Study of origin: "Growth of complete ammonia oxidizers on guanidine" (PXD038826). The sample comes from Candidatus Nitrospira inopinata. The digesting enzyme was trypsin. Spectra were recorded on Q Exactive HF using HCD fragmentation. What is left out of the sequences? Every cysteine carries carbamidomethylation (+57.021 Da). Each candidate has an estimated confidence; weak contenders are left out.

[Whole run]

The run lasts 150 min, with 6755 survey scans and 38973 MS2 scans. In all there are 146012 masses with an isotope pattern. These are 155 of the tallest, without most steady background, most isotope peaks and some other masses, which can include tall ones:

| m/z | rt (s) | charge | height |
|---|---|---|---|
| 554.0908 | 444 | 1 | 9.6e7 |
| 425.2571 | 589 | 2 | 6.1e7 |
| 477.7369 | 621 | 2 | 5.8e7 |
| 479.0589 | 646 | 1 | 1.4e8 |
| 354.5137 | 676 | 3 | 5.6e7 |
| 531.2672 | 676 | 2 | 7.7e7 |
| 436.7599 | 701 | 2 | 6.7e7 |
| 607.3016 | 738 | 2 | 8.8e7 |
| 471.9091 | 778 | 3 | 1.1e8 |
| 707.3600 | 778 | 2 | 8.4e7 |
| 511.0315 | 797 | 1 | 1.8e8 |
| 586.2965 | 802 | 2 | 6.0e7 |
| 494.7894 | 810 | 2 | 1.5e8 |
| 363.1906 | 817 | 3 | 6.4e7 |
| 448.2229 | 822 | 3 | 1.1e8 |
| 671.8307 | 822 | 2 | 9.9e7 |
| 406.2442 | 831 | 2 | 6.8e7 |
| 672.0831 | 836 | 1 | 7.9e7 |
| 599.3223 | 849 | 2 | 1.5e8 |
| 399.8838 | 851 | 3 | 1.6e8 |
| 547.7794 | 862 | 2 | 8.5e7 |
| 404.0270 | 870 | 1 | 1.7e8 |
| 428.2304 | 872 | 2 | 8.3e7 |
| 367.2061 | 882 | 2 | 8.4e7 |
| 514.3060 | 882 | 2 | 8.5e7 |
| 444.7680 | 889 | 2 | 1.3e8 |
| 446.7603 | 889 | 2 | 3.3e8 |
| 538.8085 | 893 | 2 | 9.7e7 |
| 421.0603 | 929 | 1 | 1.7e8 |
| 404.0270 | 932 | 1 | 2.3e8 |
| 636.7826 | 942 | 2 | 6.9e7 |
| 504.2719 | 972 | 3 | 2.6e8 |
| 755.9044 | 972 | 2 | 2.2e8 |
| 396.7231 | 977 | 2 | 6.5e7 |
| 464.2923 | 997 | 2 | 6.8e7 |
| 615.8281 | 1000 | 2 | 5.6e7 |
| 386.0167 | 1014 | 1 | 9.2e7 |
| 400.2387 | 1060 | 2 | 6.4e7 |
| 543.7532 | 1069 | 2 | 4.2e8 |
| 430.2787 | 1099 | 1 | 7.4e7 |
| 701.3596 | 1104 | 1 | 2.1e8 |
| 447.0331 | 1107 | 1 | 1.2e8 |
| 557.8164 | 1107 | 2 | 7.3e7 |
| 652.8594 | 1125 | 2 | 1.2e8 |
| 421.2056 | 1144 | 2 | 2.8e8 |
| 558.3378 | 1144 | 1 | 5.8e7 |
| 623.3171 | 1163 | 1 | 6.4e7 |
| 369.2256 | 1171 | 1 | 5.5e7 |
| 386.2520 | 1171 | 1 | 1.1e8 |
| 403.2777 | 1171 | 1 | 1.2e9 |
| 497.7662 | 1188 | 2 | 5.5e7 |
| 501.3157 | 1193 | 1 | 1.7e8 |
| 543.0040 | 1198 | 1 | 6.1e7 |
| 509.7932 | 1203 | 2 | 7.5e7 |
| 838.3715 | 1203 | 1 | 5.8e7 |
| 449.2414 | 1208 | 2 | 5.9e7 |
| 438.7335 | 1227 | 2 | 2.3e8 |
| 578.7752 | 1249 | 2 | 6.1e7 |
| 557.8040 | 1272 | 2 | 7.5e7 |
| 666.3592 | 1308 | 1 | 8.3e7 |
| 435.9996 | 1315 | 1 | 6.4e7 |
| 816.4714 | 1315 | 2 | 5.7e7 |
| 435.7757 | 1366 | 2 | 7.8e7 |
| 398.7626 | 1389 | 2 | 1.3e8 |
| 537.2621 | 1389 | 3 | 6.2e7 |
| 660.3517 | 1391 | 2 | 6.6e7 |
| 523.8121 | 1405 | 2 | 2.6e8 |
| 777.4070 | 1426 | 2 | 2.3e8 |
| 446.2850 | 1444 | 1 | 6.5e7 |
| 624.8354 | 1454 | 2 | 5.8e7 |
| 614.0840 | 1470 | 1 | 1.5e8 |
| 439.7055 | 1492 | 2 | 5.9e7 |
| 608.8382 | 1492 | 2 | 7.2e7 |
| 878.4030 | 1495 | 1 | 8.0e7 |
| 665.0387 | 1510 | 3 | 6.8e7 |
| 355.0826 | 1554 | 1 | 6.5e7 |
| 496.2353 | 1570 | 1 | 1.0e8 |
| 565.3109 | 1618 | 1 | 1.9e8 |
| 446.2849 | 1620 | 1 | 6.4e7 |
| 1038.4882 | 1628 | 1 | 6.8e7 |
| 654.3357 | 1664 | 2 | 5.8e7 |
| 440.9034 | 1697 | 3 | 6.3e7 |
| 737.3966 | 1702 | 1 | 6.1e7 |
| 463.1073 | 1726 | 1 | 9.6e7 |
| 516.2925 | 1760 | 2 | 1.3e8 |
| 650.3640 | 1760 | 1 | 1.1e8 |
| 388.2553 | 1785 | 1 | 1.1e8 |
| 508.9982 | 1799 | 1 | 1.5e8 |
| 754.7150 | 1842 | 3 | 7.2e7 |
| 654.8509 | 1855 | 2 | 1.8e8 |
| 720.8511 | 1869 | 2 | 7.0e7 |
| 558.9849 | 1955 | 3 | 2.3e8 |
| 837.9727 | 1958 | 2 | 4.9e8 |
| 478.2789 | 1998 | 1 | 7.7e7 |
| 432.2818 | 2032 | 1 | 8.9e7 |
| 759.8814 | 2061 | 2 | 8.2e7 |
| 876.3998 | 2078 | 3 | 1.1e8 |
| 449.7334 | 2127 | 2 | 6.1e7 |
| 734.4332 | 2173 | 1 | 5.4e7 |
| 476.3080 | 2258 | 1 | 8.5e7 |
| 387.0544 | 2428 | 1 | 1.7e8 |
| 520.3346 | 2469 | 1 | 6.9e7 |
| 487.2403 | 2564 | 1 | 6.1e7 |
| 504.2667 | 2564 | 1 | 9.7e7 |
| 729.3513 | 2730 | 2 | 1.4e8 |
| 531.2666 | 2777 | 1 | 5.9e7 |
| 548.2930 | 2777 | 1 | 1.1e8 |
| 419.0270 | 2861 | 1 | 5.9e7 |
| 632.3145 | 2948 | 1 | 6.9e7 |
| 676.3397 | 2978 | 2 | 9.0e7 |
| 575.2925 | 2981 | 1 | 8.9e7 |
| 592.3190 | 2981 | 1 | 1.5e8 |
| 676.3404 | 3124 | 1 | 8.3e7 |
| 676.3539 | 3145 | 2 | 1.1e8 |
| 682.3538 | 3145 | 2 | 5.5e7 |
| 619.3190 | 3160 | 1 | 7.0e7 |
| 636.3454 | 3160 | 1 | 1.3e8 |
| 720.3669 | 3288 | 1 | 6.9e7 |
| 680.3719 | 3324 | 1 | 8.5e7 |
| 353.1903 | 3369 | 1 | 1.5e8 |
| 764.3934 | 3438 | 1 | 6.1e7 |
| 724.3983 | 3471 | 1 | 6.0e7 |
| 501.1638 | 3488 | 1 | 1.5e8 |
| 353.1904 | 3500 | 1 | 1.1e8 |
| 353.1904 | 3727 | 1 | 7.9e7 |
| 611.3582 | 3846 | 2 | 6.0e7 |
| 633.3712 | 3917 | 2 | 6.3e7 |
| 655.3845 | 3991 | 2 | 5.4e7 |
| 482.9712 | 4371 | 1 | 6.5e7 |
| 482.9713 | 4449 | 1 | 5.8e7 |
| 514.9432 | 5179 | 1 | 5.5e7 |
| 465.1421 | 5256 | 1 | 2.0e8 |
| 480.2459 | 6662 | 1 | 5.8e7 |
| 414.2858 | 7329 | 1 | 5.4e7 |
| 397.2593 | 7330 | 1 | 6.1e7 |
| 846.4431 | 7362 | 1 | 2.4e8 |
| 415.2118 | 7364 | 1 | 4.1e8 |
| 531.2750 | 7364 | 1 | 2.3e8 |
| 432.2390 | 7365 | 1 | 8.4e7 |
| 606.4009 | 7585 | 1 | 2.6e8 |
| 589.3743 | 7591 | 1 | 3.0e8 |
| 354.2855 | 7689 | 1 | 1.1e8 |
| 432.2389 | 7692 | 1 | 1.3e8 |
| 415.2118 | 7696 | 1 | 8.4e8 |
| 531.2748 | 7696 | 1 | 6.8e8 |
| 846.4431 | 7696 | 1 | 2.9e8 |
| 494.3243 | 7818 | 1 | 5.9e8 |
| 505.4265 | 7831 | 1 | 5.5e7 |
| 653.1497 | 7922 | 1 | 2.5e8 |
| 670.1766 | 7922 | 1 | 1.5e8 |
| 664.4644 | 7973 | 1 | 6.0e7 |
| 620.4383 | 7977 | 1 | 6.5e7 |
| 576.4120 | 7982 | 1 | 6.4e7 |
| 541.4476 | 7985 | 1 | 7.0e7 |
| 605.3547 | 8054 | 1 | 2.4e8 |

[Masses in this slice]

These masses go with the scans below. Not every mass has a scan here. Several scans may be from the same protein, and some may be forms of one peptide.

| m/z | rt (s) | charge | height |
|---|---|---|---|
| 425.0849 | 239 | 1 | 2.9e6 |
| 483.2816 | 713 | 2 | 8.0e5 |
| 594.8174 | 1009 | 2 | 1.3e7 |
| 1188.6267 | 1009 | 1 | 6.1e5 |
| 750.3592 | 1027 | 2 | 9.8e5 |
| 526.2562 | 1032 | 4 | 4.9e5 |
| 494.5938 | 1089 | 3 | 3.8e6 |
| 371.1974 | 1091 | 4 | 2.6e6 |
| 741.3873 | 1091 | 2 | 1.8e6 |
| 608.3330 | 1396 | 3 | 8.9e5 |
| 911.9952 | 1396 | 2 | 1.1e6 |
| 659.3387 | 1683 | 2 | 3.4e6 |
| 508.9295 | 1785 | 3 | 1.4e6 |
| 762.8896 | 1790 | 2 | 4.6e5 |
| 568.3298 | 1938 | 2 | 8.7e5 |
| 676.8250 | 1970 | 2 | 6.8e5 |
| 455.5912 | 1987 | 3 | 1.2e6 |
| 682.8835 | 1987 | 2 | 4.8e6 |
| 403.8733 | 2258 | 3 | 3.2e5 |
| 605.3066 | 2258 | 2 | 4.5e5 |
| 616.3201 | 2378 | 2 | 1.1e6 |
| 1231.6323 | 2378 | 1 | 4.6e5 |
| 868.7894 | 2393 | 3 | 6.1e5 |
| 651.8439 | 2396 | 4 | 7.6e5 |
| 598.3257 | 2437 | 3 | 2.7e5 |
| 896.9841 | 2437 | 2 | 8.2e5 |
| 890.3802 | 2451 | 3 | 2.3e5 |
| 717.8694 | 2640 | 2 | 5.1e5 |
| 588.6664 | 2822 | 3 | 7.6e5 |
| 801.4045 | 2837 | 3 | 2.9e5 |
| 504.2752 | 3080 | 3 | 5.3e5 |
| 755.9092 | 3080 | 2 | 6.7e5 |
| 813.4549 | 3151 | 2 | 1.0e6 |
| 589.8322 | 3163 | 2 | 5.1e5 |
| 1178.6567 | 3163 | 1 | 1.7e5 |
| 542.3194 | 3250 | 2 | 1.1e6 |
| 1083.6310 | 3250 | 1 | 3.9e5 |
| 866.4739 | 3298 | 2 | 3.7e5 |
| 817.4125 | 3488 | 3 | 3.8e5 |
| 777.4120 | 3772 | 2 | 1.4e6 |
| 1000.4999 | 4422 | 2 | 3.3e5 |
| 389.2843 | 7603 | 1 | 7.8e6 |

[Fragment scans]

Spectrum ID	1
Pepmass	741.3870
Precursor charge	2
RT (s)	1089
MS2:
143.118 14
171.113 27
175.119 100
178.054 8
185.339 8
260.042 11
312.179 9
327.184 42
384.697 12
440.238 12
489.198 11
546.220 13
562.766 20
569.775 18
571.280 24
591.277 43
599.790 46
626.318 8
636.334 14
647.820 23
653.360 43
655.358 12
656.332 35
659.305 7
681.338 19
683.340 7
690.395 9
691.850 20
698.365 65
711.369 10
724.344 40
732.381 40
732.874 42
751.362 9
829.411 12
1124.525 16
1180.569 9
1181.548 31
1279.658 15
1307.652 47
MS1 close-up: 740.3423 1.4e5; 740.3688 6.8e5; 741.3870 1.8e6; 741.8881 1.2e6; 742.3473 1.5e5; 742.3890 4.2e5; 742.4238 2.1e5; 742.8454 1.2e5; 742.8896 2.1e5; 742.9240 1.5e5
Candidate: VAIGPFEDGRQHR, 0.99
From: Lipoprotein (NITINOP_0744, A0A0S4KMX2, Candidatus Nitrospira)
Ions assigned: a2 143.118 | b2 171.113 | y1 175.119 | y2 312.179 | y6++ 384.697 | y3 440.238 | internal-PFED 489.198 | internal-PFEDG 546.220 | y9-NH3++ 562.766 | y9++ 571.280 | y10-NH3++ 591.277 | y10++ 599.790 | y5-NH3 636.334 | y11-NH3++ 647.820 | y5 653.360 | y11++ 656.332 | y12-NH3++ 683.340 | y12++ 691.850 | prec-H2O++ 732.381 | prec-NH3++ 732.874 | y6-NH3 751.362 | b8 829.411 | y9-NH3 1124.525 | y10-H2O 1180.569 | y10-NH3 1181.548 | a12 1279.658 | b12 1307.652

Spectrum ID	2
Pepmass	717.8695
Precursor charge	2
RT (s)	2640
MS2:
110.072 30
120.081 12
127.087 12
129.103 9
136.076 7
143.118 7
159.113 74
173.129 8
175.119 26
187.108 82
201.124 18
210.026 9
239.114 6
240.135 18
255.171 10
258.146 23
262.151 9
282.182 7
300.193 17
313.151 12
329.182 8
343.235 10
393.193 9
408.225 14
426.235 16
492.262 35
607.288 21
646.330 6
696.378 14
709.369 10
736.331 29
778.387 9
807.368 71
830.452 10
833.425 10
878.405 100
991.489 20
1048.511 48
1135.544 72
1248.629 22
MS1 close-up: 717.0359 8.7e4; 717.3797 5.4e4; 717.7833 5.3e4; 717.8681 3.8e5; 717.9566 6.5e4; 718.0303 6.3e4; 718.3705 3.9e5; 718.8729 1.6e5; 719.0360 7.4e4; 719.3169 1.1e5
Candidate: SVLSGLAAEDVMSR, 0.99
From: Zinc metalloprotease (NITINOP_0671, A0A0S4KR53, Candidatus Nitrospira)
Ions assigned: a2 159.113 | internal-LS-CO 173.129 | y1 175.119 | b2 187.108 | internal-LS 201.124 | internal-LSG-H2O 240.135 | internal-LSG 258.146 | y2 262.151 | b3-H2O 282.182 | b3 300.193 | internal-SGLA 329.182 | y3 393.193 | b5-H2O 426.235 | y4 492.262 | y5 607.288 | y6 736.331 | y7 807.368 | y8 878.405 | y9 991.489 | y10 1048.511 | y11 1135.544 | y12 1248.629

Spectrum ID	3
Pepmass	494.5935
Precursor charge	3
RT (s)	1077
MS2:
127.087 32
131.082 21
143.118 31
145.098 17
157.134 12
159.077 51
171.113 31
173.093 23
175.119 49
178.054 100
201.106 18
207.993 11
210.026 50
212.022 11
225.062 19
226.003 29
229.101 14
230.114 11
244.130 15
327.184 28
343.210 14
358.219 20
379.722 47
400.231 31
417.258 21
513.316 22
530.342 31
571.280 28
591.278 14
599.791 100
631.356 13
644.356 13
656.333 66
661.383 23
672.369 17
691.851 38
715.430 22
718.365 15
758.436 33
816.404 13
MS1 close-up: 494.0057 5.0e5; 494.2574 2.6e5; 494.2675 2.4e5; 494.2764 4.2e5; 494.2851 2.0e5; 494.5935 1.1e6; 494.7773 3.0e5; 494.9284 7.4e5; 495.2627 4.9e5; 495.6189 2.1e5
The same neutral mass as scan 1, in a different charge state and at about the same time. Shared peaks include that scan's b2, y1, y9++, y10++, y11++ and y12++.
Candidate: VAIGPFEDGRQHR, 0.99
From: Lipoprotein (NITINOP_0744, A0A0S4KMX2, Candidatus Nitrospira)
Ions assigned: a2 143.118 | b2 171.113 | y1 175.119 | y5++ 327.184 | y9++ 571.280 | y10-NH3++ 591.278 | y10++ 599.791 | y11++ 656.333 | y12++ 691.851

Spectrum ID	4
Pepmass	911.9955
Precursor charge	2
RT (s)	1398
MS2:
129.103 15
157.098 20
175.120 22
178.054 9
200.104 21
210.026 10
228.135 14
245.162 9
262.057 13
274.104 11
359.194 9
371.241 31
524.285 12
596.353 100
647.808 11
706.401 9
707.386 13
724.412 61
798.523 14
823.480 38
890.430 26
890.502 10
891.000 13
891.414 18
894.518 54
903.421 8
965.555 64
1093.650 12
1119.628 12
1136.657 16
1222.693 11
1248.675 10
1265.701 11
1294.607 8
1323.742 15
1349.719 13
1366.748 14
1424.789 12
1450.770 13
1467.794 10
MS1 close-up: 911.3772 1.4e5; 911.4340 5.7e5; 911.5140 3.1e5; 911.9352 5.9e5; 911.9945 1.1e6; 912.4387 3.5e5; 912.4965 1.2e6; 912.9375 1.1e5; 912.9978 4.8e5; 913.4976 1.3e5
Candidate: GVAQTTEK(+43.01)AAVQPQPVR, 0.90
From: Lipoprotein (NITINOP_0744, A0A0S4KMX2, Candidatus Nitrospira)
Ions assigned: a2 129.103 | b2 157.098 | y1 175.120 | internal-AQ 200.104 | b3 228.135 | y3 371.241 | y5 596.353 | y6-NH3 707.386 | y6 724.412 | y7 823.480 | y8 894.518 | y9 965.555 | y10-NH3 1119.628 | y10 1136.657 | y11-NH3 1248.675 | y11 1265.701 | y12-NH3 1349.719 | y12 1366.748 | y13-NH3 1450.770 | y13 1467.794

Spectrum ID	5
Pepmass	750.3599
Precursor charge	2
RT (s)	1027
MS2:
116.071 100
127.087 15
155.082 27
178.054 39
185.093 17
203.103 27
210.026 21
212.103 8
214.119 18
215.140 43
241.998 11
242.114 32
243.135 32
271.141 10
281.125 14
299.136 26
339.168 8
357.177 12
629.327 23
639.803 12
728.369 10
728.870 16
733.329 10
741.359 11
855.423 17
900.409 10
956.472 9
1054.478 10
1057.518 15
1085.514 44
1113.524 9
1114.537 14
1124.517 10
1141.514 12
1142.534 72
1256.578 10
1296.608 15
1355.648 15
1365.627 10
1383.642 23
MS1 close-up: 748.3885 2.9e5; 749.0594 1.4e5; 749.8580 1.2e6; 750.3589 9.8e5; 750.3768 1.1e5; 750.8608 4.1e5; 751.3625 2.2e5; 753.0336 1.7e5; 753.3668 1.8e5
Candidate: IETERPETEGPGSP via the M+1 peak, 0.99
From: TIGR03790 family protein (NITINOP_0454, A0A0S4KSQ7, Candidatus Nitrospira)
Ions assigned: y1 116.071 | internal-GP-CO 127.087 | internal-GP 155.082 | y2-H2O 185.093 | y2 203.103 | internal-GPG 212.103 | a2 215.140 | y3-H2O 242.114 | b2 243.135 | internal-GPGS 299.136 | y4-H2O 339.168 | y4 357.177 | b5 629.327 | b12-H2O++ 639.803 | b7 855.423 | b8 956.472 | a9 1057.518 | b9 1085.514 | a10 1114.537 | b10-H2O 1124.517 | b10 1142.534 | y12 1256.578 | b12 1296.608 | a13 1355.648 | b13-H2O 1365.627 | b13 1383.642

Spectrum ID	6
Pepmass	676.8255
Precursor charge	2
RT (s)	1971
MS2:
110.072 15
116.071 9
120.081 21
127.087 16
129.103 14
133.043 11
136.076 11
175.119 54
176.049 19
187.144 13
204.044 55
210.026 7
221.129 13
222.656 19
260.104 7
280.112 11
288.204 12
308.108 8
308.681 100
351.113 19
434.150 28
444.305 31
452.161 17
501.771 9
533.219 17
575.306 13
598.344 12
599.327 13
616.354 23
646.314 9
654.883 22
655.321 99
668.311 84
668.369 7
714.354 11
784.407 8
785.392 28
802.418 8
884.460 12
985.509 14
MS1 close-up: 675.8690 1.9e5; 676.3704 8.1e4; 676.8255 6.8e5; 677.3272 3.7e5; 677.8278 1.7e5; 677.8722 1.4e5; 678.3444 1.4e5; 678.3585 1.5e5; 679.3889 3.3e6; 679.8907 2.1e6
Candidate: (+43.01)-CFTVADGDRLR, 0.90
From: Zinc metalloprotease (NITINOP_0671, A0A0S4KR53, Candidatus Nitrospira)
Ions assigned: immonium F 120.081 | immonium C(cam) 133.043 | y1 175.119 | a1 176.049 | b1 204.044 | y2 288.204 | y5++ 308.681 | b2 351.113 | b3-H2O 434.150 | y3 444.305 | b3 452.161 | y9++ 501.771 | y10++ 575.306 | y5-H2O 598.344 | y5-NH3 599.327 | y5 616.354 | prec-NH3++ 668.311 | y6-NH3 714.354 | y7-H2O 784.407 | y7-NH3 785.392 | y7 802.418 | y8-NH3 884.460 | y9-NH3 985.509

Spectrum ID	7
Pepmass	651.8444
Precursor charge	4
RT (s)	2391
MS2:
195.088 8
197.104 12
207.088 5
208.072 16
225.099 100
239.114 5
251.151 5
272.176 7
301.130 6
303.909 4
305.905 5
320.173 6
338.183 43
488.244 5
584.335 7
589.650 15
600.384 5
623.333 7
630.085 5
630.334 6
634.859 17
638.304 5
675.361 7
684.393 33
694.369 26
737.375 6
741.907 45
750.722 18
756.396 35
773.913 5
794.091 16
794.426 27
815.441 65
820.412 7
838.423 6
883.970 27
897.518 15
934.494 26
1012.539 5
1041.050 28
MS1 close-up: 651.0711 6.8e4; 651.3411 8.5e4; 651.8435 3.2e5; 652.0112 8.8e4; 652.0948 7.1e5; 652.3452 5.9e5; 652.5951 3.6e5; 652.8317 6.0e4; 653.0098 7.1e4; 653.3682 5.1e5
Candidate: SHLWGGVTHFDVTGGRPAELIAQR, 0.99
From: Lipoprotein (NITINOP_0329, A0A0S4KPP4, Candidatus Nitrospira)
Ions assigned: a2 197.104 | b2-H2O 207.088 | b2 225.099 | internal-TH 239.114 | internal-HL 251.151 | internal-WGG 301.130 | b3-H2O 320.173 | b3 338.183 | b9++ 488.244 | y11++ 584.335 | y16+++ 589.650 | y5 600.384 | y17+++ 623.333 | y23++++ 630.085 | y23++++ isotope 630.334 | y12++ 634.859 | b6 638.304 | y19+++ 675.361 | y13++ 684.393 | y20+++ 694.369 | b7 737.375 | y14++ 741.907 | y21+++ 756.396 | y22+++ 794.091 | y22+++ isotope 794.426 | y15++ 815.441 | b8-H2O 820.412 | b8 838.423 | y16++ 883.970 | y8 897.518 | y17++ 934.494 | y19++ 1012.539 | y20++ 1041.050

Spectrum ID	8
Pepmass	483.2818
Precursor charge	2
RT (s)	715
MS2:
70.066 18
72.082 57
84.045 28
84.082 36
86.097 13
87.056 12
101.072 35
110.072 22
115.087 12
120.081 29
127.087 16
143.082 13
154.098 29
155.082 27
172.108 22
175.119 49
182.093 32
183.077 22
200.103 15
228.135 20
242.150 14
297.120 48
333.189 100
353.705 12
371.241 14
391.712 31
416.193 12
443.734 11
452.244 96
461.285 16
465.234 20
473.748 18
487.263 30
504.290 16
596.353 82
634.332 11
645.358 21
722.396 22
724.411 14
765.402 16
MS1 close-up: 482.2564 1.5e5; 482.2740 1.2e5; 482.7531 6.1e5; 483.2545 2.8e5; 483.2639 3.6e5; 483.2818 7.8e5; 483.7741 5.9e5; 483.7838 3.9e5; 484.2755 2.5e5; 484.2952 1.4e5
Against scan 4, this peptide measures about 857.43 Da lighter. The peaks in common include scan 4's y1, y3, y5 and y6.
Candidate: AAVQPQPVR, 0.98
From: Lipoprotein (NITINOP_0744, A0A0S4KMX2, Candidatus Nitrospira)
Ions assigned: immonium P 70.066 | immonium V 72.082 | immonium Q-NH3 84.045 | immonium Q 101.072 | a2 115.087 | b2 143.082 | y1 175.119 | b3 242.150 | y3 371.241 | y5 596.353 | y6 724.411

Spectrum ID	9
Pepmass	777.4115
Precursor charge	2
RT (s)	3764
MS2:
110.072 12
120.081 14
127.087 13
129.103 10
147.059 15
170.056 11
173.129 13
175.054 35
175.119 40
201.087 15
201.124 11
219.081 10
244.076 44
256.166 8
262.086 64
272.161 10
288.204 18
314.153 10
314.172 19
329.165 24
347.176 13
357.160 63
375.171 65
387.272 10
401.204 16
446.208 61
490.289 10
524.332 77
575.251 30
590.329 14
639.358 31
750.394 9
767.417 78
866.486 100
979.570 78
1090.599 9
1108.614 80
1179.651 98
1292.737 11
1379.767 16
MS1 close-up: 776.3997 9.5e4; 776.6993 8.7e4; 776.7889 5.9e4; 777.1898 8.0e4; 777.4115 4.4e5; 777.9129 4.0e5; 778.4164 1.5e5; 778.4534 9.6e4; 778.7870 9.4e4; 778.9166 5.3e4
Candidate: (+43.01)-MSLAELVQDHVLR, 0.90
From: Zinc metalloprotease (NITINOP_0671, A0A0S4KR53, Candidatus Nitrospira)
Ions assigned: immonium H 110.072 | a1 147.059 | internal-SL-CO 173.129 | b1 175.054 | y1 175.119 | internal-AE 201.087 | internal-SL 201.124 | b2-H2O 244.076 | b2 262.086 | internal-SLA 272.161 | y2 288.204 | internal-LAE 314.172 | a3 347.176 | b3-H2O 357.160 | b3 375.171 | y3 387.272 | internal-SLAE 401.204 | b4 446.208 | y8++ 490.289 | y4 524.332 | b5 575.251 | y10++ 590.329 | y5 639.358 | y6-NH3 750.394 | y6 767.417 | y7 866.486 | y8 979.570 | y9-H2O 1090.599 | y9 1108.614 | y10 1179.651 | y11 1292.737 | y12 1379.767

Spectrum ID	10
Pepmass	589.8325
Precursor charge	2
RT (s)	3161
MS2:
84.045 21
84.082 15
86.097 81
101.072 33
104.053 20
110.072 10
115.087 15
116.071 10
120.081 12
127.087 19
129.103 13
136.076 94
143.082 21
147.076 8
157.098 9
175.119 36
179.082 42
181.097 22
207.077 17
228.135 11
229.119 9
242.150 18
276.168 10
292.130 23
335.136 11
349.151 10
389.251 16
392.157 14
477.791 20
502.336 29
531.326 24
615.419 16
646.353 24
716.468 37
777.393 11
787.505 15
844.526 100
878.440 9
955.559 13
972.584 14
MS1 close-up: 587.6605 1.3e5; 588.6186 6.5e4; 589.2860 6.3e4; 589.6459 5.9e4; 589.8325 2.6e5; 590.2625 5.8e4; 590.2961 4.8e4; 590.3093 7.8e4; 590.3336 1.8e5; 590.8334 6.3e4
Candidate: (+43.01)-YQGATILLTR, 0.90
From: 3-isopropylmalate dehydratase small subunit (leuD, A0A0S4KR39, Candidatus Nitrospira)
Ions assigned: immonium Q-NH3 84.045 | immonium L/I 86.097 | immonium Q 101.072 | immonium Y 136.076 | y1 175.119 | a1 179.082 | b1 207.077 | y2 276.168 | b2 335.136 | y3 389.251 | b3 392.157 | y9-H2O++ 477.791 | y4 502.336 | y5 615.419 | y6 716.468 | y7 787.505 | y8 844.526 | y9-NH3 955.559 | y9 972.584

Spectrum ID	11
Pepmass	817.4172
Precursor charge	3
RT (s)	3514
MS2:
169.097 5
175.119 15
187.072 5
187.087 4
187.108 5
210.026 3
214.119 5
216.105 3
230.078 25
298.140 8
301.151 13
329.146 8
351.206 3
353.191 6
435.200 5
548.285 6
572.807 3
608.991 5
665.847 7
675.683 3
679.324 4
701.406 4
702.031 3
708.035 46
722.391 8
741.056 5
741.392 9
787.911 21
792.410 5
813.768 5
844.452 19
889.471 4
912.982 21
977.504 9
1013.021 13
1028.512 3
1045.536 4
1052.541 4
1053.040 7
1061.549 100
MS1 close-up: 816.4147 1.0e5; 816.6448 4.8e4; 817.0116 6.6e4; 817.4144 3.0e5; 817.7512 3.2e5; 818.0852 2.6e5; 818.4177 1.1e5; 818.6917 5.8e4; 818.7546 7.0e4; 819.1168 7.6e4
Candidate: (+43.01)-ADVPAEHLMIWVGASEGEAIRR, 0.85
From: BFN domain-containing protein (NITINOP_2470, A0A0S4L0B7, Candidatus Nitrospira)
Ions assigned: internal-PA 169.097 | y1 175.119 | internal-EG 187.072 | b2 230.078 | internal-PAE 298.140 | a3 301.151 | b3 329.146 | y6++ 351.206 | internal-PAEH 435.200 | internal-PAEHL 548.285 | y11++ 572.807 | y12++ 665.847 | internal-PAEHLM 679.324 | y6 701.406 | y19+++ 708.035 | y13++ 722.391 | y20+++ 741.056 | y20+++ isotope 741.392 | y14++ 787.911 | y15++ 844.452 | y16++ 912.982 | y17++ 977.504 | y18++ 1013.021 | y10-NH3 1028.512 | y10 1045.536 | y19-H2O++ 1052.541 | y19-NH3++ 1053.040 | y19++ 1061.549

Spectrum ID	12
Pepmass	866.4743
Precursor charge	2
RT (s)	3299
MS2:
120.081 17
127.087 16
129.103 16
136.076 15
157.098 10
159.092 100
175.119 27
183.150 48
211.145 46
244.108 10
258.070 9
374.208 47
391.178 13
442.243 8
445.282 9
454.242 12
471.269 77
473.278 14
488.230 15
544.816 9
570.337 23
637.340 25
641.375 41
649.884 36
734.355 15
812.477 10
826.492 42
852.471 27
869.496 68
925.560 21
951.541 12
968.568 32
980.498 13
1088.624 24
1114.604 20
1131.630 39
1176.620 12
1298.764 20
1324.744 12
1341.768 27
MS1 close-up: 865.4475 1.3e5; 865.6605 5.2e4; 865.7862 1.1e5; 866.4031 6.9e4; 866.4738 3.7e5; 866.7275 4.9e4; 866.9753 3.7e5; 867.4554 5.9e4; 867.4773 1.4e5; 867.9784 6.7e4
Candidate: FGWPIYVGK(+43.01)AVPAGAR, 0.90
From: Restriction endonuclease, type II, Eco29kI (NITINOP_2049, A0A0S4KUN0, Candidatus Nitrospira)
Ions assigned: immonium F 120.081 | internal-VG-CO 129.103 | immonium Y 136.076 | internal-VG 157.098 | immonium W 159.092 | y1 175.119 | internal-PI-CO 183.150 | internal-PI 211.145 | internal-GW 244.108 | internal-PIY 374.208 | b3 391.178 | y5-NH3 454.242 | y5 471.269 | internal-PIYV 473.278 | b4 488.230 | y6 570.337 | y7 641.375 | y8 812.477 | y9-NH3 852.471 | y9 869.496 | y10-NH3 951.541 | y10 968.568 | y11-NH3 1114.604 | y11 1131.630 | y13-NH3 1324.744 | y13 1341.768

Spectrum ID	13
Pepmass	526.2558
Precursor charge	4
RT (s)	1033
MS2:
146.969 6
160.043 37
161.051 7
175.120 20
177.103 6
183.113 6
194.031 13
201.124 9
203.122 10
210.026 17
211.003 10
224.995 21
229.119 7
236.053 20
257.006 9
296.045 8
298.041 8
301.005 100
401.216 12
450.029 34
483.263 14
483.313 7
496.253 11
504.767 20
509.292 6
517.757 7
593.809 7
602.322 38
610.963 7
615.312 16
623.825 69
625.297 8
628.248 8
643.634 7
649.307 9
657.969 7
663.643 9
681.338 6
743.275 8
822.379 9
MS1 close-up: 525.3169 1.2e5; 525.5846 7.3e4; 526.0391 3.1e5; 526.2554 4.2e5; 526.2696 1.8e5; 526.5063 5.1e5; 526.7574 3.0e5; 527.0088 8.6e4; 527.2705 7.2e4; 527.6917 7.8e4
Candidate: IDGFGNHDPGK(+43.01)GRYNQQR, 0.30
From: Restriction endonuclease, type II, Eco29kI (NITINOP_2049, A0A0S4KUN0, Candidatus Nitrospira), if the peptide is right
Ions assigned: y1 175.120 | a2 201.124 | b2 229.119 | y10-NH3++ 615.312 | y10++ 623.825 | y16+++ 625.297 | y17+++ 663.643 | y11++ 681.338

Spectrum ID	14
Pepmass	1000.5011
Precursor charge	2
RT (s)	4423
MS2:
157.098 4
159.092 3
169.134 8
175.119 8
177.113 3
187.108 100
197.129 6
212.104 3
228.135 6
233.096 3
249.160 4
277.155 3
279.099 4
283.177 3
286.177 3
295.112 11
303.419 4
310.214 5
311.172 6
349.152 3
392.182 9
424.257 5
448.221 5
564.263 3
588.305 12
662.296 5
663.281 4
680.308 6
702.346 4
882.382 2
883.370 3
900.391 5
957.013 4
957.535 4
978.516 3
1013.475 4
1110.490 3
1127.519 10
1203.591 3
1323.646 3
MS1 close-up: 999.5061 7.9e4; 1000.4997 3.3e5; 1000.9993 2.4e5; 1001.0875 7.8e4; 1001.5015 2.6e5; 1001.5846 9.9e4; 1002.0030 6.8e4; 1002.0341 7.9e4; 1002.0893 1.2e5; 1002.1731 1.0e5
Candidate: TMSFNVGYINPVLYDVPA, 0.99
From: Large ribosomal subunit protein uL6 (rplF, A0A0S4KQK0, Candidatus Nitrospira)
Ions assigned: internal-VG 157.098 | internal-PV-CO 169.134 | y2 187.108 | internal-PV 197.129 | internal-NP 212.104 | internal-IN 228.135 | b2 233.096 | internal-YI-CO 249.160 | internal-YI 277.155 | internal-YD 279.099 | y3 286.177 | internal-PVL 310.214 | internal-NPV 311.172 | internal-SFN 349.152 | internal-LYD 392.182 | internal-INPV 424.257 | internal-SFNV 448.221 | y5 564.263 | internal-PVLYD 588.305 | b6-H2O 662.296 | b6-NH3 663.281 | b6 680.308 | b8-H2O 882.382 | b8-NH3 883.370 | b8 900.391 | b9 1013.475 | b10-NH3 1110.490 | b10 1127.519 | b12 1323.646

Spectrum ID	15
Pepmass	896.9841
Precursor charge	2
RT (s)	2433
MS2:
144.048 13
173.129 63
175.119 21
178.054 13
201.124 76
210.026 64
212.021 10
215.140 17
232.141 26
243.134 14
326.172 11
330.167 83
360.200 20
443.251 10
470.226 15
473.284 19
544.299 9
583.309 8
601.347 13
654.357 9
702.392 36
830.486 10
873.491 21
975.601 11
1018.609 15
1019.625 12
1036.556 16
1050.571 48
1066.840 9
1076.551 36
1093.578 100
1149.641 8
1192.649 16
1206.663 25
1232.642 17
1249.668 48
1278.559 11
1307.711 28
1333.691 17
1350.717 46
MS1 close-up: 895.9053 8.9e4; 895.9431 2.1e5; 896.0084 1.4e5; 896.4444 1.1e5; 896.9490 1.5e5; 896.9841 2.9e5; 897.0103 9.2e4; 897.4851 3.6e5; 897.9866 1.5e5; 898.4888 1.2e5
Candidate: SLEITGVGYK(+43.01)TQLQGR, 0.90
From: Large ribosomal subunit protein uL6 (rplF, A0A0S4KQK0, Candidatus Nitrospira)
Ions assigned: a2 173.129 | y1 175.119 | b2 201.124 | internal-IT 215.140 | y2 232.141 | internal-LE 243.134 | b3 330.167 | y3 360.200 | b4 443.251 | y4 473.284 | b5 544.299 | b6-H2O 583.309 | y5 601.347 | y6 702.392 | y7 873.491 | y8 1036.556 | y9-NH3 1076.551 | y9 1093.578 | y10 1192.649 | y11-NH3 1232.642 | y11 1249.668 | y12-NH3 1333.691 | y12 1350.717

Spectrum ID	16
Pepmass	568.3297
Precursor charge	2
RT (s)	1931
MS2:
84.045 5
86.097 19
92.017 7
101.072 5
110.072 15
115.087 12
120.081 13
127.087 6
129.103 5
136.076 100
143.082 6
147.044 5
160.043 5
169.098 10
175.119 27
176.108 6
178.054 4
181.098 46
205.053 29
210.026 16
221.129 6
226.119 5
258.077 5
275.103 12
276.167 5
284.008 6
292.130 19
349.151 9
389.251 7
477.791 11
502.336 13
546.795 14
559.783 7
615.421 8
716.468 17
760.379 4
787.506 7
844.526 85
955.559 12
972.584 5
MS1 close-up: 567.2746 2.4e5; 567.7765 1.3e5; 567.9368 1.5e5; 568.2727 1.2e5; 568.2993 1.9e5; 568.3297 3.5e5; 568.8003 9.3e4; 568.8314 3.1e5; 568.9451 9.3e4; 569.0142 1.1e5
Compared with scan 10, the neutral mass is about 43.01 Da lighter. Shared peaks include that scan's y2, y3, y4, y5, y6, y7, y8 and y9. Moved by the same mass: scan 10's b2 to 292.130, b3 to 349.151.
Candidate: YQGATILLTR, 0.99
From: 3-isopropylmalate dehydratase small subunit (leuD, A0A0S4KR39, Candidatus Nitrospira)
Ions assigned: immonium Q-NH3 84.045 | immonium L/I 86.097 | immonium Q 101.072 | immonium Y 136.076 | y1 175.119 | b2-NH3 275.103 | y2 276.167 | b2 292.130 | b3 349.151 | y3 389.251 | y9-H2O++ 477.791 | y4 502.336 | y5 615.421 | y6 716.468 | y7 787.506 | y8 844.526 | y9-NH3 955.559 | y9 972.584

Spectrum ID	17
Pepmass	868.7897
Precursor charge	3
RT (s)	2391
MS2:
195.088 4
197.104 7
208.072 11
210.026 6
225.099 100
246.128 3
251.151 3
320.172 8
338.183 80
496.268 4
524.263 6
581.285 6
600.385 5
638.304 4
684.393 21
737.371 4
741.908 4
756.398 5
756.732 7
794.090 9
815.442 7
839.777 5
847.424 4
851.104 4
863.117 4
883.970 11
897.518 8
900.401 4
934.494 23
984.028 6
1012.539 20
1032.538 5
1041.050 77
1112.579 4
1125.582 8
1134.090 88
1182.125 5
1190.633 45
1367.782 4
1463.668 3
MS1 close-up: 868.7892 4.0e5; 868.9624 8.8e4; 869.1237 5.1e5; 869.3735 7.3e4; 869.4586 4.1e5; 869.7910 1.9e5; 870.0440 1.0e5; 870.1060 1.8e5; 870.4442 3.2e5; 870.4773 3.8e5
The same neutral mass as scan 7, in a different charge state and at about the same time. Shared peaks include scan 7's y14++, y15++, y16++, y17++, y19++, y20++, y21+++ and y22+++.
Candidate: SHLWGGVTHFDVTGGRPAELIAQR, 0.99
From: Lipoprotein (NITINOP_0329, A0A0S4KPP4, Candidatus Nitrospira)
Ions assigned: a2 197.104 | b2 225.099 | internal-HL 251.151 | b3-H2O 320.172 | b3 338.183 | a4 496.268 | b4 524.263 | b5 581.285 | y5 600.385 | b6 638.304 | y13++ 684.393 | b7 737.371 | y14++ 741.908 | y21+++ 756.398 | y21+++ isotope 756.732 | y22+++ 794.090 | y15++ 815.442 | y23+++ 839.777 | prec-NH3+++ 863.117 | y16++ 883.970 | y8 897.518 | y17++ 934.494 | y18++ 984.028 | y19++ 1012.539 | y20-NH3++ 1032.538 | y20++ 1041.050 | y21-NH3++ 1125.582 | y21++ 1134.090 | y22-NH3++ 1182.125 | y22++ 1190.633 | y13 1367.782

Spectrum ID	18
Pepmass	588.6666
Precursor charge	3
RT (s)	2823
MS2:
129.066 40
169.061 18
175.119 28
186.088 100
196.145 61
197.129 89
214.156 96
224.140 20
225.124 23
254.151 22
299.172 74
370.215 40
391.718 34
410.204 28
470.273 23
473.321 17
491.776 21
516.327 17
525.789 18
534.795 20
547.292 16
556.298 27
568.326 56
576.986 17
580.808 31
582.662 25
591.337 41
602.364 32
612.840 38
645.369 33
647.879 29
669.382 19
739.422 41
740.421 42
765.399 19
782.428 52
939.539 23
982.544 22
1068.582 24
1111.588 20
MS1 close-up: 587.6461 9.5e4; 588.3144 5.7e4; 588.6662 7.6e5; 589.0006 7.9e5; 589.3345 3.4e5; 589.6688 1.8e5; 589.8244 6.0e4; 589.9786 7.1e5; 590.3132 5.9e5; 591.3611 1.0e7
Candidate: no confident match

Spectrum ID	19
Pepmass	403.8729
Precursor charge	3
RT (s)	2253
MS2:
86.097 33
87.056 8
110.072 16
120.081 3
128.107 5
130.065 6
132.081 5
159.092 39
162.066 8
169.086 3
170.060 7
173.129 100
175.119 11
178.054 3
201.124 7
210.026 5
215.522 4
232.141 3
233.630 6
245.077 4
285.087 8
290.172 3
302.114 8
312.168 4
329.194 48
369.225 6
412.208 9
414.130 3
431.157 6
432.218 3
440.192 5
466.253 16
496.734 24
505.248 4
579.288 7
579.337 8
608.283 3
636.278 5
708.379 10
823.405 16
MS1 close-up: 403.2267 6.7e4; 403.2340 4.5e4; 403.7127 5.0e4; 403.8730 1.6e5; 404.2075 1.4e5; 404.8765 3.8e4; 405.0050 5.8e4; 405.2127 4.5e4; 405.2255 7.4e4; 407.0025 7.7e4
Candidate: SLWDELHPGR, 0.99
From: Restriction endonuclease, type II, Eco29kI (NITINOP_2049, A0A0S4KUN0, Candidatus Nitrospira)
Ions assigned: immonium L/I 86.097 | immonium H 110.072 | immonium W 159.092 | a2 173.129 | y1 175.119 | b2 201.124 | y2 232.141 | y4++ 233.630 | internal-DE 245.077 | y5++ 290.172 | internal-WD 302.114 | y3-NH3 312.168 | y3 329.194 | y7++ 412.208 | internal-WDE 431.157 | y4 466.253 | y8-NH3++ 496.734 | y8++ 505.248 | y5 579.337 | y6 708.379 | y7 823.405

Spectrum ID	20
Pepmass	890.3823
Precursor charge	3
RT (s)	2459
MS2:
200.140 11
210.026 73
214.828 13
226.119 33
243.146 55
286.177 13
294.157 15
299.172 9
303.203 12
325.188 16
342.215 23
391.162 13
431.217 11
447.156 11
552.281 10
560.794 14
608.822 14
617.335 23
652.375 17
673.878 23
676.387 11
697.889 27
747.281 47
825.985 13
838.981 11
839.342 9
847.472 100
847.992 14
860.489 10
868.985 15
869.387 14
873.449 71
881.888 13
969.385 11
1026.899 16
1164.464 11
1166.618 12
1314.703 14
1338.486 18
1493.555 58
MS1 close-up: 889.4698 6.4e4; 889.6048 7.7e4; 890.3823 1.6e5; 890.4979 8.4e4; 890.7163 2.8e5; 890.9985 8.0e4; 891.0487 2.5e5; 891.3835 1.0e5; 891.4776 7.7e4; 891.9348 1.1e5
Candidate: AK(+43.01)VFQDMEAIPEDRYNACCGDH, 0.35; or (+43.01)-AKVFQDMEAIPEDRYNACCGDH, 0.05
From: Hemerythrin-like domain-containing protein (NITINOP_0618, A0A0S4KQH7, Candidatus Nitrospira), if the peptide is right
Ions assigned (first sequence): b2-NH3 226.119 | b2 243.146 | b3-NH3 325.188 | b3 342.215 | internal-FQD 391.162 | internal-DMEA 447.156 | y12++ 747.281 | y14++ 839.342 | y16++ 969.385 | y17++ 1026.899 | y19++ 1164.464 | y12 1493.555

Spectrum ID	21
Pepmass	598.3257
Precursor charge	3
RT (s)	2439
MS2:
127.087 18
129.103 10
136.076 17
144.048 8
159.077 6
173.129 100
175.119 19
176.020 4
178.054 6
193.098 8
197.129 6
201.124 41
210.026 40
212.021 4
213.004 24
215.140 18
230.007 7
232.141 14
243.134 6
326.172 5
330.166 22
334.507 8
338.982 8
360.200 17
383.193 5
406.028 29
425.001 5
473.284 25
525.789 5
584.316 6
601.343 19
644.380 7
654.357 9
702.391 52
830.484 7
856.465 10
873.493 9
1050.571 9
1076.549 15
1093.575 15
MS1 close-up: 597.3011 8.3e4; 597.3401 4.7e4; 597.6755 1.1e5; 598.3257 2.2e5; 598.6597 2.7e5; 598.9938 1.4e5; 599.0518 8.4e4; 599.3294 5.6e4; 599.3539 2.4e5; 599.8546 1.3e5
Same neutral mass and time as scan 15, whose b3, y2, y3, y4, y5, y6, y7 and y9 recur. So it is probably the same peptide, though this scan can't settle it alone.
Candidate: no peptide assigned

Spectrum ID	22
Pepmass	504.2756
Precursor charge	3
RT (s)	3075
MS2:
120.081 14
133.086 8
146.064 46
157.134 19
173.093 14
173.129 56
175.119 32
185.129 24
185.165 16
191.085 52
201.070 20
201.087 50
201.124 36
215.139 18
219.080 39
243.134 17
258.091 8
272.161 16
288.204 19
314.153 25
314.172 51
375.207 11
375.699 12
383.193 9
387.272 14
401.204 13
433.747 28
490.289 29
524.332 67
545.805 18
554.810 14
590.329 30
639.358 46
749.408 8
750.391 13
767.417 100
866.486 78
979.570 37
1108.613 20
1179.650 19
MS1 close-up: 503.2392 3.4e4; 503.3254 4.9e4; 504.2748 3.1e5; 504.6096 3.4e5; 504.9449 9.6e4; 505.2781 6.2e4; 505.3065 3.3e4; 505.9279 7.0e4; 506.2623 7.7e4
Compared with scan 9, the neutral mass is about 43.00 Da lighter. The peaks in common include that scan's y5, y6, y7, y8, y8++, y9, y10 and y10++. Moved by the same mass: that scan's b2 to 219.080.
Candidate: MSLAELVQDHVLR, 0.99
From: Zinc metalloprotease (NITINOP_0671, A0A0S4KR53, Candidatus Nitrospira)
Ions assigned: internal-LA-CO 157.134 | internal-AE-CO 173.093 | internal-SL-CO 173.129 | y1 175.119 | internal-LA 185.129 | a2 191.085 | b2-H2O 201.070 | internal-AE 201.087 | internal-SL 201.124 | internal-EL-CO 215.139 | b2 219.080 | internal-EL 243.134 | internal-SLA 272.161 | y2 288.204 | b3-H2O 314.153 | internal-LAE 314.172 | y6-H2O++ 375.207 | y6-NH3++ 375.699 | y3 387.272 | internal-SLAE 401.204 | y7++ 433.747 | y8++ 490.289 | y4 524.332 | y9-H2O++ 545.805 | y9++ 554.810 | y10++ 590.329 | y5 639.358 | y6-H2O 749.408 | y6-NH3 750.391 | y6 767.417 | y7 866.486 | y8 979.570 | y9 1108.613 | y10 1179.650

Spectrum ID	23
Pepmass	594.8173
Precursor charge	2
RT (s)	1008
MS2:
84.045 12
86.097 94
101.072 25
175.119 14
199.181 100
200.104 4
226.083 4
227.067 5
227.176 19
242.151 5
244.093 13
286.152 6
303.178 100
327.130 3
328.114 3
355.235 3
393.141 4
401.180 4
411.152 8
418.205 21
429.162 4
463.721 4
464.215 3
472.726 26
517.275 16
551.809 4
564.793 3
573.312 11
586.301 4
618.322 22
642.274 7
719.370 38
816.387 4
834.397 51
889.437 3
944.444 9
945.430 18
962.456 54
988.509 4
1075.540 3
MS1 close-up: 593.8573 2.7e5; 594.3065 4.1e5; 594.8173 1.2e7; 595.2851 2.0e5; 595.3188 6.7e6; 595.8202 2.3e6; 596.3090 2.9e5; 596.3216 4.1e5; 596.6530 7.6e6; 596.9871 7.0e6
Candidate: LIQDTTVDQR, 0.99
From: Lipoprotein (NITINOP_0744, A0A0S4KMX2, Candidatus Nitrospira)
Ions assigned: immonium Q-NH3 84.045 | immonium L/I 86.097 | immonium Q 101.072 | y1 175.119 | a2 199.181 | b2 227.176 | internal-IQ 242.151 | internal-QD 244.093 | y2-NH3 286.152 | y2 303.178 | b3 355.235 | y3-NH3 401.180 | y3 418.205 | y8-H2O++ 472.726 | y4 517.275 | prec-NH3++ 586.301 | y5 618.322 | y6 719.370 | y7-H2O 816.387 | y7 834.397 | y8-H2O 944.444 | y8-NH3 945.430 | y8 962.456 | y9 1075.540

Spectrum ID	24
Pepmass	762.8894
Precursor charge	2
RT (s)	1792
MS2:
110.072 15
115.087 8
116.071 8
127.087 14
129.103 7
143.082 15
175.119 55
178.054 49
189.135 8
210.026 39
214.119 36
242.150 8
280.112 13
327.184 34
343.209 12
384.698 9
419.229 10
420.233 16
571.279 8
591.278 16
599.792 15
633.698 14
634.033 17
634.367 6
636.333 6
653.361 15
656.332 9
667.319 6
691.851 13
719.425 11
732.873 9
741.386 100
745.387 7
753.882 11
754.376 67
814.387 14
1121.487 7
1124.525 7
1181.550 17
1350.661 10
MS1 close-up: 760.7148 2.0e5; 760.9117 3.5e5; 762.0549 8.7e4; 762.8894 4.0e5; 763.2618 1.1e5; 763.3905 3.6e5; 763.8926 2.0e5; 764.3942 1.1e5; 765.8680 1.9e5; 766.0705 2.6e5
Relative to scan 1, this peptide measures about 43.00 Da heavier. Shared peaks include that scan's y1, y5, y6++, y9++, y10++, y11++ and y12++. Shifted by that mass: scan 1's b2 to 214.119, b12 to 1350.661.
Candidate: (+43.01)-VAIGPFEDGRQHR, 0.85
From: Lipoprotein (NITINOP_0744, A0A0S4KMX2, Candidatus Nitrospira)
Ions assigned: immonium H 110.072 | a1 115.087 | b1 143.082 | y1 175.119 | b2 214.119 | internal-AIG 242.150 | y6++ 384.698 | y9++ 571.279 | y10-NH3++ 591.278 | y10++ 599.792 | y5-NH3 636.333 | y5 653.361 | y11++ 656.332 | b12-NH3++ 667.319 | y12++ 691.851 | prec-H2O++ 753.882 | prec-NH3++ 754.376 | y9-NH3 1124.525 | y10-NH3 1181.550 | b12 1350.661

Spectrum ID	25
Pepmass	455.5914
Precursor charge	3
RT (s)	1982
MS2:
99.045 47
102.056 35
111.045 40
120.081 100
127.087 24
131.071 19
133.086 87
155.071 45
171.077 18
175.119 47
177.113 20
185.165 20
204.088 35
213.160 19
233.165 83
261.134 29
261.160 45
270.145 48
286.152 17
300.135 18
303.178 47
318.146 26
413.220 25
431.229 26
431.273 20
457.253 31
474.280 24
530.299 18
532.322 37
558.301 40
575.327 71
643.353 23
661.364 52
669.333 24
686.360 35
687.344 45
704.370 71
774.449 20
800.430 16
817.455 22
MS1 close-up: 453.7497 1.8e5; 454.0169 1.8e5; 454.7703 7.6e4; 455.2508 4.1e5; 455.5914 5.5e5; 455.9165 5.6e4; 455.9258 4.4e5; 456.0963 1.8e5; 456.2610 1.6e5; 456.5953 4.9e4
Candidate: LFSTVIETK(+43.01)QR, 0.90
From: Lipoprotein (NITINOP_0329, A0A0S4KPP4, Candidatus Nitrospira)
Ions assigned: immonium E 102.056 | immonium F 120.081 | y1 175.119 | internal-VI-CO 185.165 | internal-VI 213.160 | a2 233.165 | b2 261.160 | y2-NH3 286.152 | y2 303.178 | b4-H2O 431.229 | y3-NH3 457.253 | y3 474.280 | b5-H2O 530.299 | y4-NH3 558.301 | y4 575.327 | y5-H2O 686.360 | y5-NH3 687.344 | y5 704.370 | y6-NH3 800.430 | y6 817.455

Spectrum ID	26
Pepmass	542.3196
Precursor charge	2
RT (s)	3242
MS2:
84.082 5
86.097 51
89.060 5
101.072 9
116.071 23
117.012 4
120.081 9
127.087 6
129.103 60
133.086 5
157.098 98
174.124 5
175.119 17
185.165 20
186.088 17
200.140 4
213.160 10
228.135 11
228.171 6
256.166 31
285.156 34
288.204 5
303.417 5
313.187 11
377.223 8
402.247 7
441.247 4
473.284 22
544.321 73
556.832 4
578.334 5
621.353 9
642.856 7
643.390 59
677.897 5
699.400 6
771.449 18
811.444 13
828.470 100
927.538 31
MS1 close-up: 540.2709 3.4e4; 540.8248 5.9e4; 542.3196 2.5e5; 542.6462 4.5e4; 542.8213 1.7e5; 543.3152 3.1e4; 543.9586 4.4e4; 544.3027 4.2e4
Candidate: (+43.01)-LVGQVAANLR, 0.90
From: Large ribosomal subunit protein uL6 (rplF, A0A0S4KQK0, Candidatus Nitrospira)
Ions assigned: immonium L/I 86.097 | immonium Q 101.072 | a1 129.103 | b1 157.098 | y1 175.119 | internal-GQ 186.088 | internal-QV-CO 200.140 | internal-QV 228.135 | a2 228.171 | b2 256.166 | internal-VGQ 285.156 | y2 288.204 | b3 313.187 | y3 402.247 | b4 441.247 | y4 473.284 | y5 544.321 | y6 643.390 | y7 771.449 | y8-NH3 811.444 | y8 828.470 | y9 927.538

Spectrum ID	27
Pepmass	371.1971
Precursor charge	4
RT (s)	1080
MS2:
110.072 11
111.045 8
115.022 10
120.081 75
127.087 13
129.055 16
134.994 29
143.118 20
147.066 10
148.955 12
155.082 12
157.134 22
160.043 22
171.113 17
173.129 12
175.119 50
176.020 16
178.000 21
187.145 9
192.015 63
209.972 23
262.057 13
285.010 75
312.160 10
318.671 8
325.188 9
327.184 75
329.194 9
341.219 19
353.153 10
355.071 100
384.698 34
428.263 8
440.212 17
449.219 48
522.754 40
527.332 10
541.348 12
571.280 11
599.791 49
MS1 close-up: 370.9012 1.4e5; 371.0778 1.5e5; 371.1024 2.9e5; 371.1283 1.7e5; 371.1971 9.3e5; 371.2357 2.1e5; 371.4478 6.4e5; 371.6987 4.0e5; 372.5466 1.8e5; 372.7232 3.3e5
The same neutral mass as scan 1, at another charge and at about the same time. Shared peaks include scan 1's b2, y1, y6++, y9++ and y10++.
Candidate: VAIGPFEDGRQHR, 0.99
From: Lipoprotein (NITINOP_0744, A0A0S4KMX2, Candidatus Nitrospira)
Ions assigned: immonium H 110.072 | immonium F 120.081 | internal-GP-CO 127.087 | a2 143.118 | internal-GP 155.082 | b2 171.113 | y1 175.119 | y5-NH3++ 318.671 | y5++ 327.184 | b4 341.219 | y6++ 384.698 | y7-H2O++ 440.212 | y7++ 449.219 | y8++ 522.754 | y9++ 571.280 | y10++ 599.791

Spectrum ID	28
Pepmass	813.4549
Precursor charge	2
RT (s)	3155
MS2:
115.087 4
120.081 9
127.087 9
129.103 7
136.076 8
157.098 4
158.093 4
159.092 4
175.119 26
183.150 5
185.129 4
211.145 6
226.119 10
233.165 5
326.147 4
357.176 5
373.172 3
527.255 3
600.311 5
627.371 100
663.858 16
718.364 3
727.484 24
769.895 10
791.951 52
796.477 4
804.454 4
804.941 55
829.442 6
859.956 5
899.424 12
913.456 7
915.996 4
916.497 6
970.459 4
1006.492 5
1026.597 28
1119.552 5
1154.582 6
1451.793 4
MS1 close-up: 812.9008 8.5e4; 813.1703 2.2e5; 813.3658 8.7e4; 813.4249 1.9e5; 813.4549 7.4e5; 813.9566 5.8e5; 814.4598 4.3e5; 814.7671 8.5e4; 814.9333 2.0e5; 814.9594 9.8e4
Candidate: (+43.01)-TIDARPSDAIALALR, 0.35
From: BFN domain-containing protein (NITINOP_2470, A0A0S4L0B7, Candidatus Nitrospira), if the peptide is right
Ions assigned: y1-NH3 158.093 | y1 175.119 | internal-AI 185.129 | b3 373.172 | b5 600.311 | y12++ 627.371 | y7 727.484 | prec-H2O++ 804.454 | prec-NH3++ 804.941 | b8 899.424 | b9 970.459 | y10 1026.597 | b11 1154.582 | b14 1451.793

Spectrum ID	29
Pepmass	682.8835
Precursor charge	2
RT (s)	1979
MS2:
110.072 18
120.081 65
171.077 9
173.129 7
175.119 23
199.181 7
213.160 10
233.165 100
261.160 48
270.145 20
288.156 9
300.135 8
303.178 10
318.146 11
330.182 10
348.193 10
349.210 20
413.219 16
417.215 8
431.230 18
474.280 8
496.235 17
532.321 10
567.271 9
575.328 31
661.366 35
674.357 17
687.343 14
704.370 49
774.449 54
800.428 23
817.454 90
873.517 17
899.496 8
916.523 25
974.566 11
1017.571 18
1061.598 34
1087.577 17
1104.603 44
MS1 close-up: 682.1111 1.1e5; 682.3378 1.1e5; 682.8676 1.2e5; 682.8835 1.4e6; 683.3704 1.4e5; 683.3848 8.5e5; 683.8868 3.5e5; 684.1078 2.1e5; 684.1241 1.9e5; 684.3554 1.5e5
The same neutral mass as scan 25, in a different charge state and at about the same time. Shared peaks include that scan's b2, y1, y2, y3, y4, y5 and y6.
Candidate: LFSTVIETK(+43.01)QR, 0.90
From: Lipoprotein (NITINOP_0329, A0A0S4KPP4, Candidatus Nitrospira)
Ions assigned: immonium F 120.081 | y1 175.119 | internal-VI 213.160 | a2 233.165 | b2 261.160 | internal-STV-H2O 270.145 | internal-STV 288.156 | y2 303.178 | b3-H2O 330.182 | b3 348.193 | b4-H2O 431.230 | y3 474.280 | y4 575.328 | y5-NH3 687.343 | y5 704.370 | y6-NH3 800.428 | y6 817.454 | y7-NH3 899.496 | y7 916.523 | y8 1017.571 | y9-NH3 1087.577 | y9 1104.603

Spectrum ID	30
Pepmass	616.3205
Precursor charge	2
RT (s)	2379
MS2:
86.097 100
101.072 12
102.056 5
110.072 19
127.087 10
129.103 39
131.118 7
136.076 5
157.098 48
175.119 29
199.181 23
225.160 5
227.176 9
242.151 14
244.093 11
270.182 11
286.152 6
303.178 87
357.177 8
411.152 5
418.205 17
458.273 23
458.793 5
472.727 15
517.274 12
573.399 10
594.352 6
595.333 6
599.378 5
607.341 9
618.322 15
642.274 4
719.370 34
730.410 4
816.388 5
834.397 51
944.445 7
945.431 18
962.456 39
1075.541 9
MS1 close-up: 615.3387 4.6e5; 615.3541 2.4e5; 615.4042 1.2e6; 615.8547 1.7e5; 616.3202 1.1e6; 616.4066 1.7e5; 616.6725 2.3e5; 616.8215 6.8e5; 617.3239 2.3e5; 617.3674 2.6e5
Relative to scan 23, this peptide measures about 43.01 Da heavier. Shared peaks include scan 23's y2, y3, y4, y5, y6, y7, y8 and y9. Shifted by that mass: scan 23's b2 to 270.182.
Candidate: (+43.01)-LIQDTTVDQR, 0.85
From: Lipoprotein (NITINOP_0744, A0A0S4KMX2, Candidatus Nitrospira)
Ions assigned: immonium L/I 86.097 | immonium Q 101.072 | a1 129.103 | b1 157.098 | y1 175.119 | internal-IQ 242.151 | internal-QD 244.093 | b2 270.182 | y2-NH3 286.152 | y2 303.178 | internal-IQD 357.177 | y3 418.205 | y8-H2O++ 472.727 | y4 517.274 | y5 618.322 | y6 719.370 | y7-H2O 816.388 | y7 834.397 | y8-H2O 944.445 | y8-NH3 945.431 | y8 962.456 | y9 1075.541

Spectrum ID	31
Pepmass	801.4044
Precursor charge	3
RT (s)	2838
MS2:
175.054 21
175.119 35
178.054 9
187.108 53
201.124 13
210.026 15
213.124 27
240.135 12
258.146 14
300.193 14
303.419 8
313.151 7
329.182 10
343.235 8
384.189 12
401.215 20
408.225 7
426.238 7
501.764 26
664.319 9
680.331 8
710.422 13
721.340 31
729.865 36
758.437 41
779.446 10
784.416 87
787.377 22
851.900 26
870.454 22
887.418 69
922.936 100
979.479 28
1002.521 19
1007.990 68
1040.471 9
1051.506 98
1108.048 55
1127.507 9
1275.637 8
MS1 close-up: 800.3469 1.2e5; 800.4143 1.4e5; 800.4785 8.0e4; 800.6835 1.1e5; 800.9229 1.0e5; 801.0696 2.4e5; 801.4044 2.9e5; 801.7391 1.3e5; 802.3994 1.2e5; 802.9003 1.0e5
Candidate: SVLSGLAAEDVMSRDCPIVPER via the M+1 peak, 0.99
From: Zinc metalloprotease (NITINOP_0671, A0A0S4KR53, Candidatus Nitrospira)
Ions assigned: y1 175.119 | b2 187.108 | internal-LS 201.124 | internal-LSG-H2O 240.135 | internal-LSG 258.146 | b3 300.193 | internal-SGLA 329.182 | y3-NH3 384.189 | y3 401.215 | b5-H2O 426.238 | y11++ 680.331 | y6 710.422 | y12++ 729.865 | y13++ 787.377 | y14++ 851.900 | y7 870.454 | y15++ 887.418 | y16++ 922.936 | y17++ 979.479 | y18++ 1007.990 | y19++ 1051.506 | y20++ 1108.048

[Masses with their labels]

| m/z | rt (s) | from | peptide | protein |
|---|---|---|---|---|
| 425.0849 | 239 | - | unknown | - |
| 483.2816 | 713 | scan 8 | AAVQPQPVR | Lipoprotein (A0A0S4KMX2) |
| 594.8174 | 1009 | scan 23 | LIQDTTVDQR | Lipoprotein (A0A0S4KMX2) |
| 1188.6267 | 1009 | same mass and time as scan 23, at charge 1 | LIQDTTVDQR | Lipoprotein (A0A0S4KMX2) |
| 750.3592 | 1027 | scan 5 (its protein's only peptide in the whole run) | IETERPETEGPGSP via the M+1 peak | TIGR03790 family protein (A0A0S4KSQ7) (rests on one peptide) |
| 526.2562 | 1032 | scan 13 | IDGFGNHDPGK(+43.01)GRYNQQR (only a guess) | Restriction endonuclease, type II, Eco29kI (A0A0S4KUN0), if the peptide is right |
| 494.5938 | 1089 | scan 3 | VAIGPFEDGRQHR | Lipoprotein (A0A0S4KMX2) |
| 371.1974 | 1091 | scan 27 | VAIGPFEDGRQHR | Lipoprotein (A0A0S4KMX2) |
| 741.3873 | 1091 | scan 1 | VAIGPFEDGRQHR | Lipoprotein (A0A0S4KMX2) |
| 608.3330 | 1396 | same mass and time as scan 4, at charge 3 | GVAQTTEK(+43.01)AAVQPQPVR | Lipoprotein (A0A0S4KMX2) |
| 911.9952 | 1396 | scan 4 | GVAQTTEK(+43.01)AAVQPQPVR | Lipoprotein (A0A0S4KMX2) |
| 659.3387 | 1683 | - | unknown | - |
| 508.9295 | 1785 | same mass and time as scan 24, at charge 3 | (+43.01)-VAIGPFEDGRQHR | Lipoprotein (A0A0S4KMX2) |
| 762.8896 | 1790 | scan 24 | (+43.01)-VAIGPFEDGRQHR | Lipoprotein (A0A0S4KMX2) |
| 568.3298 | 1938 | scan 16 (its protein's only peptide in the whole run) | YQGATILLTR | leuD (rests on one peptide) |
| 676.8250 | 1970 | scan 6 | (+43.01)-CFTVADGDRLR | Zinc metalloprotease (A0A0S4KR53) |
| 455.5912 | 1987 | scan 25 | LFSTVIETK(+43.01)QR | Lipoprotein (A0A0S4KPP4) |
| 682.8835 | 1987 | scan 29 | LFSTVIETK(+43.01)QR | Lipoprotein (A0A0S4KPP4) |
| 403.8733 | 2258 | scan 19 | SLWDELHPGR | Restriction endonuclease, type II, Eco29kI (A0A0S4KUN0) |
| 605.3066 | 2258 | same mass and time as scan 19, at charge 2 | SLWDELHPGR | Restriction endonuclease, type II, Eco29kI (A0A0S4KUN0) |
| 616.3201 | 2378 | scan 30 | (+43.01)-LIQDTTVDQR | Lipoprotein (A0A0S4KMX2) |
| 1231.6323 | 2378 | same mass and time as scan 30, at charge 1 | (+43.01)-LIQDTTVDQR | Lipoprotein (A0A0S4KMX2) |
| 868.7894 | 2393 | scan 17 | SHLWGGVTHFDVTGGRPAELIAQR | Lipoprotein (A0A0S4KPP4) |
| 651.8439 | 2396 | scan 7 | SHLWGGVTHFDVTGGRPAELIAQR | Lipoprotein (A0A0S4KPP4) |
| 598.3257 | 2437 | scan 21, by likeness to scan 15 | SLEITGVGYK(+43.01)TQLQGR | rplF |
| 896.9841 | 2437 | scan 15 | SLEITGVGYK(+43.01)TQLQGR | rplF |
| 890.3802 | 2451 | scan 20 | AK(+43.01)VFQDMEAIPEDRYNACCGDH (only a guess) | Hemerythrin-like domain-containing protein (A0A0S4KQH7), if the peptide is right |
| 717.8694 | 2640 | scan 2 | SVLSGLAAEDVMSR | Zinc metalloprotease (A0A0S4KR53) |
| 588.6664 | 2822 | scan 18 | unknown | - |
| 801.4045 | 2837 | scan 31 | SVLSGLAAEDVMSRDCPIVPER via the M+1 peak | Zinc metalloprotease (A0A0S4KR53) |
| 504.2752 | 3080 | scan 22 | MSLAELVQDHVLR | Zinc metalloprotease (A0A0S4KR53) |
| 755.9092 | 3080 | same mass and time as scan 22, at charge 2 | MSLAELVQDHVLR | Zinc metalloprotease (A0A0S4KR53) |
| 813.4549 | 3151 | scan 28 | (+43.01)-TIDARPSDAIALALR (only a guess) | BFN domain-containing protein (A0A0S4L0B7), if the peptide is right |
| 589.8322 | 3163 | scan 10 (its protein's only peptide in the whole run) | (+43.01)-YQGATILLTR | leuD (rests on one peptide) |
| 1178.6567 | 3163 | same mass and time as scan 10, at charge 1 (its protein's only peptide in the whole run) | (+43.01)-YQGATILLTR | leuD (rests on one peptide) |
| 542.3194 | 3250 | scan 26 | (+43.01)-LVGQVAANLR | rplF |
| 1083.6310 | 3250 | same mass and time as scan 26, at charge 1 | (+43.01)-LVGQVAANLR | rplF |
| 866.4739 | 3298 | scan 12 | FGWPIYVGK(+43.01)AVPAGAR | Restriction endonuclease, type II, Eco29kI (A0A0S4KUN0) |
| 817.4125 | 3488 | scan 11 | (+43.01)-ADVPAEHLMIWVGASEGEAIRR | BFN domain-containing protein (A0A0S4L0B7) |
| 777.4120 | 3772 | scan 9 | (+43.01)-MSLAELVQDHVLR | Zinc metalloprotease (A0A0S4KR53) |
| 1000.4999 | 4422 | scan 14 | TMSFNVGYINPVLYDVPA | rplF |
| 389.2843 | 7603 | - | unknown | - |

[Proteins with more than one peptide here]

- Scans 1, 3, 4, 8, 23, 24, 27 and 30: 4 peptides of Lipoprotein (NITINOP_0744, A0A0S4KMX2, Candidatus Nitrospira). These scans cover residues 39-68 and 203-212 of its 223 residues.
- Scans 2, 6, 9, 22 and 31: 4 peptides of Zinc metalloprotease (NITINOP_0671, A0A0S4KR53, Candidatus Nitrospira). These scans cover residues 239-273 and 278-288 of its 393 residues.
- Scans 7, 17, 25 and 29: 2 peptides of Lipoprotein (NITINOP_0329, A0A0S4KPP4, Candidatus Nitrospira). These scans cover residues 71-94 and 141-151 of its 215 residues.
- Scans 12 and 19: 2 peptides of Restriction endonuclease, type II, Eco29kI (NITINOP_2049, A0A0S4KUN0, Candidatus Nitrospira). These scans cover residues 71-86 and 171-180 of its 226 residues. Scan 13 may belong here too.
- Scans 14, 15 and 26: 3 peptides of Large ribosomal subunit protein uL6 (rplF, A0A0S4KQK0, Candidatus Nitrospira). These scans cover residues 86-119 and 140-149 of its 178 residues.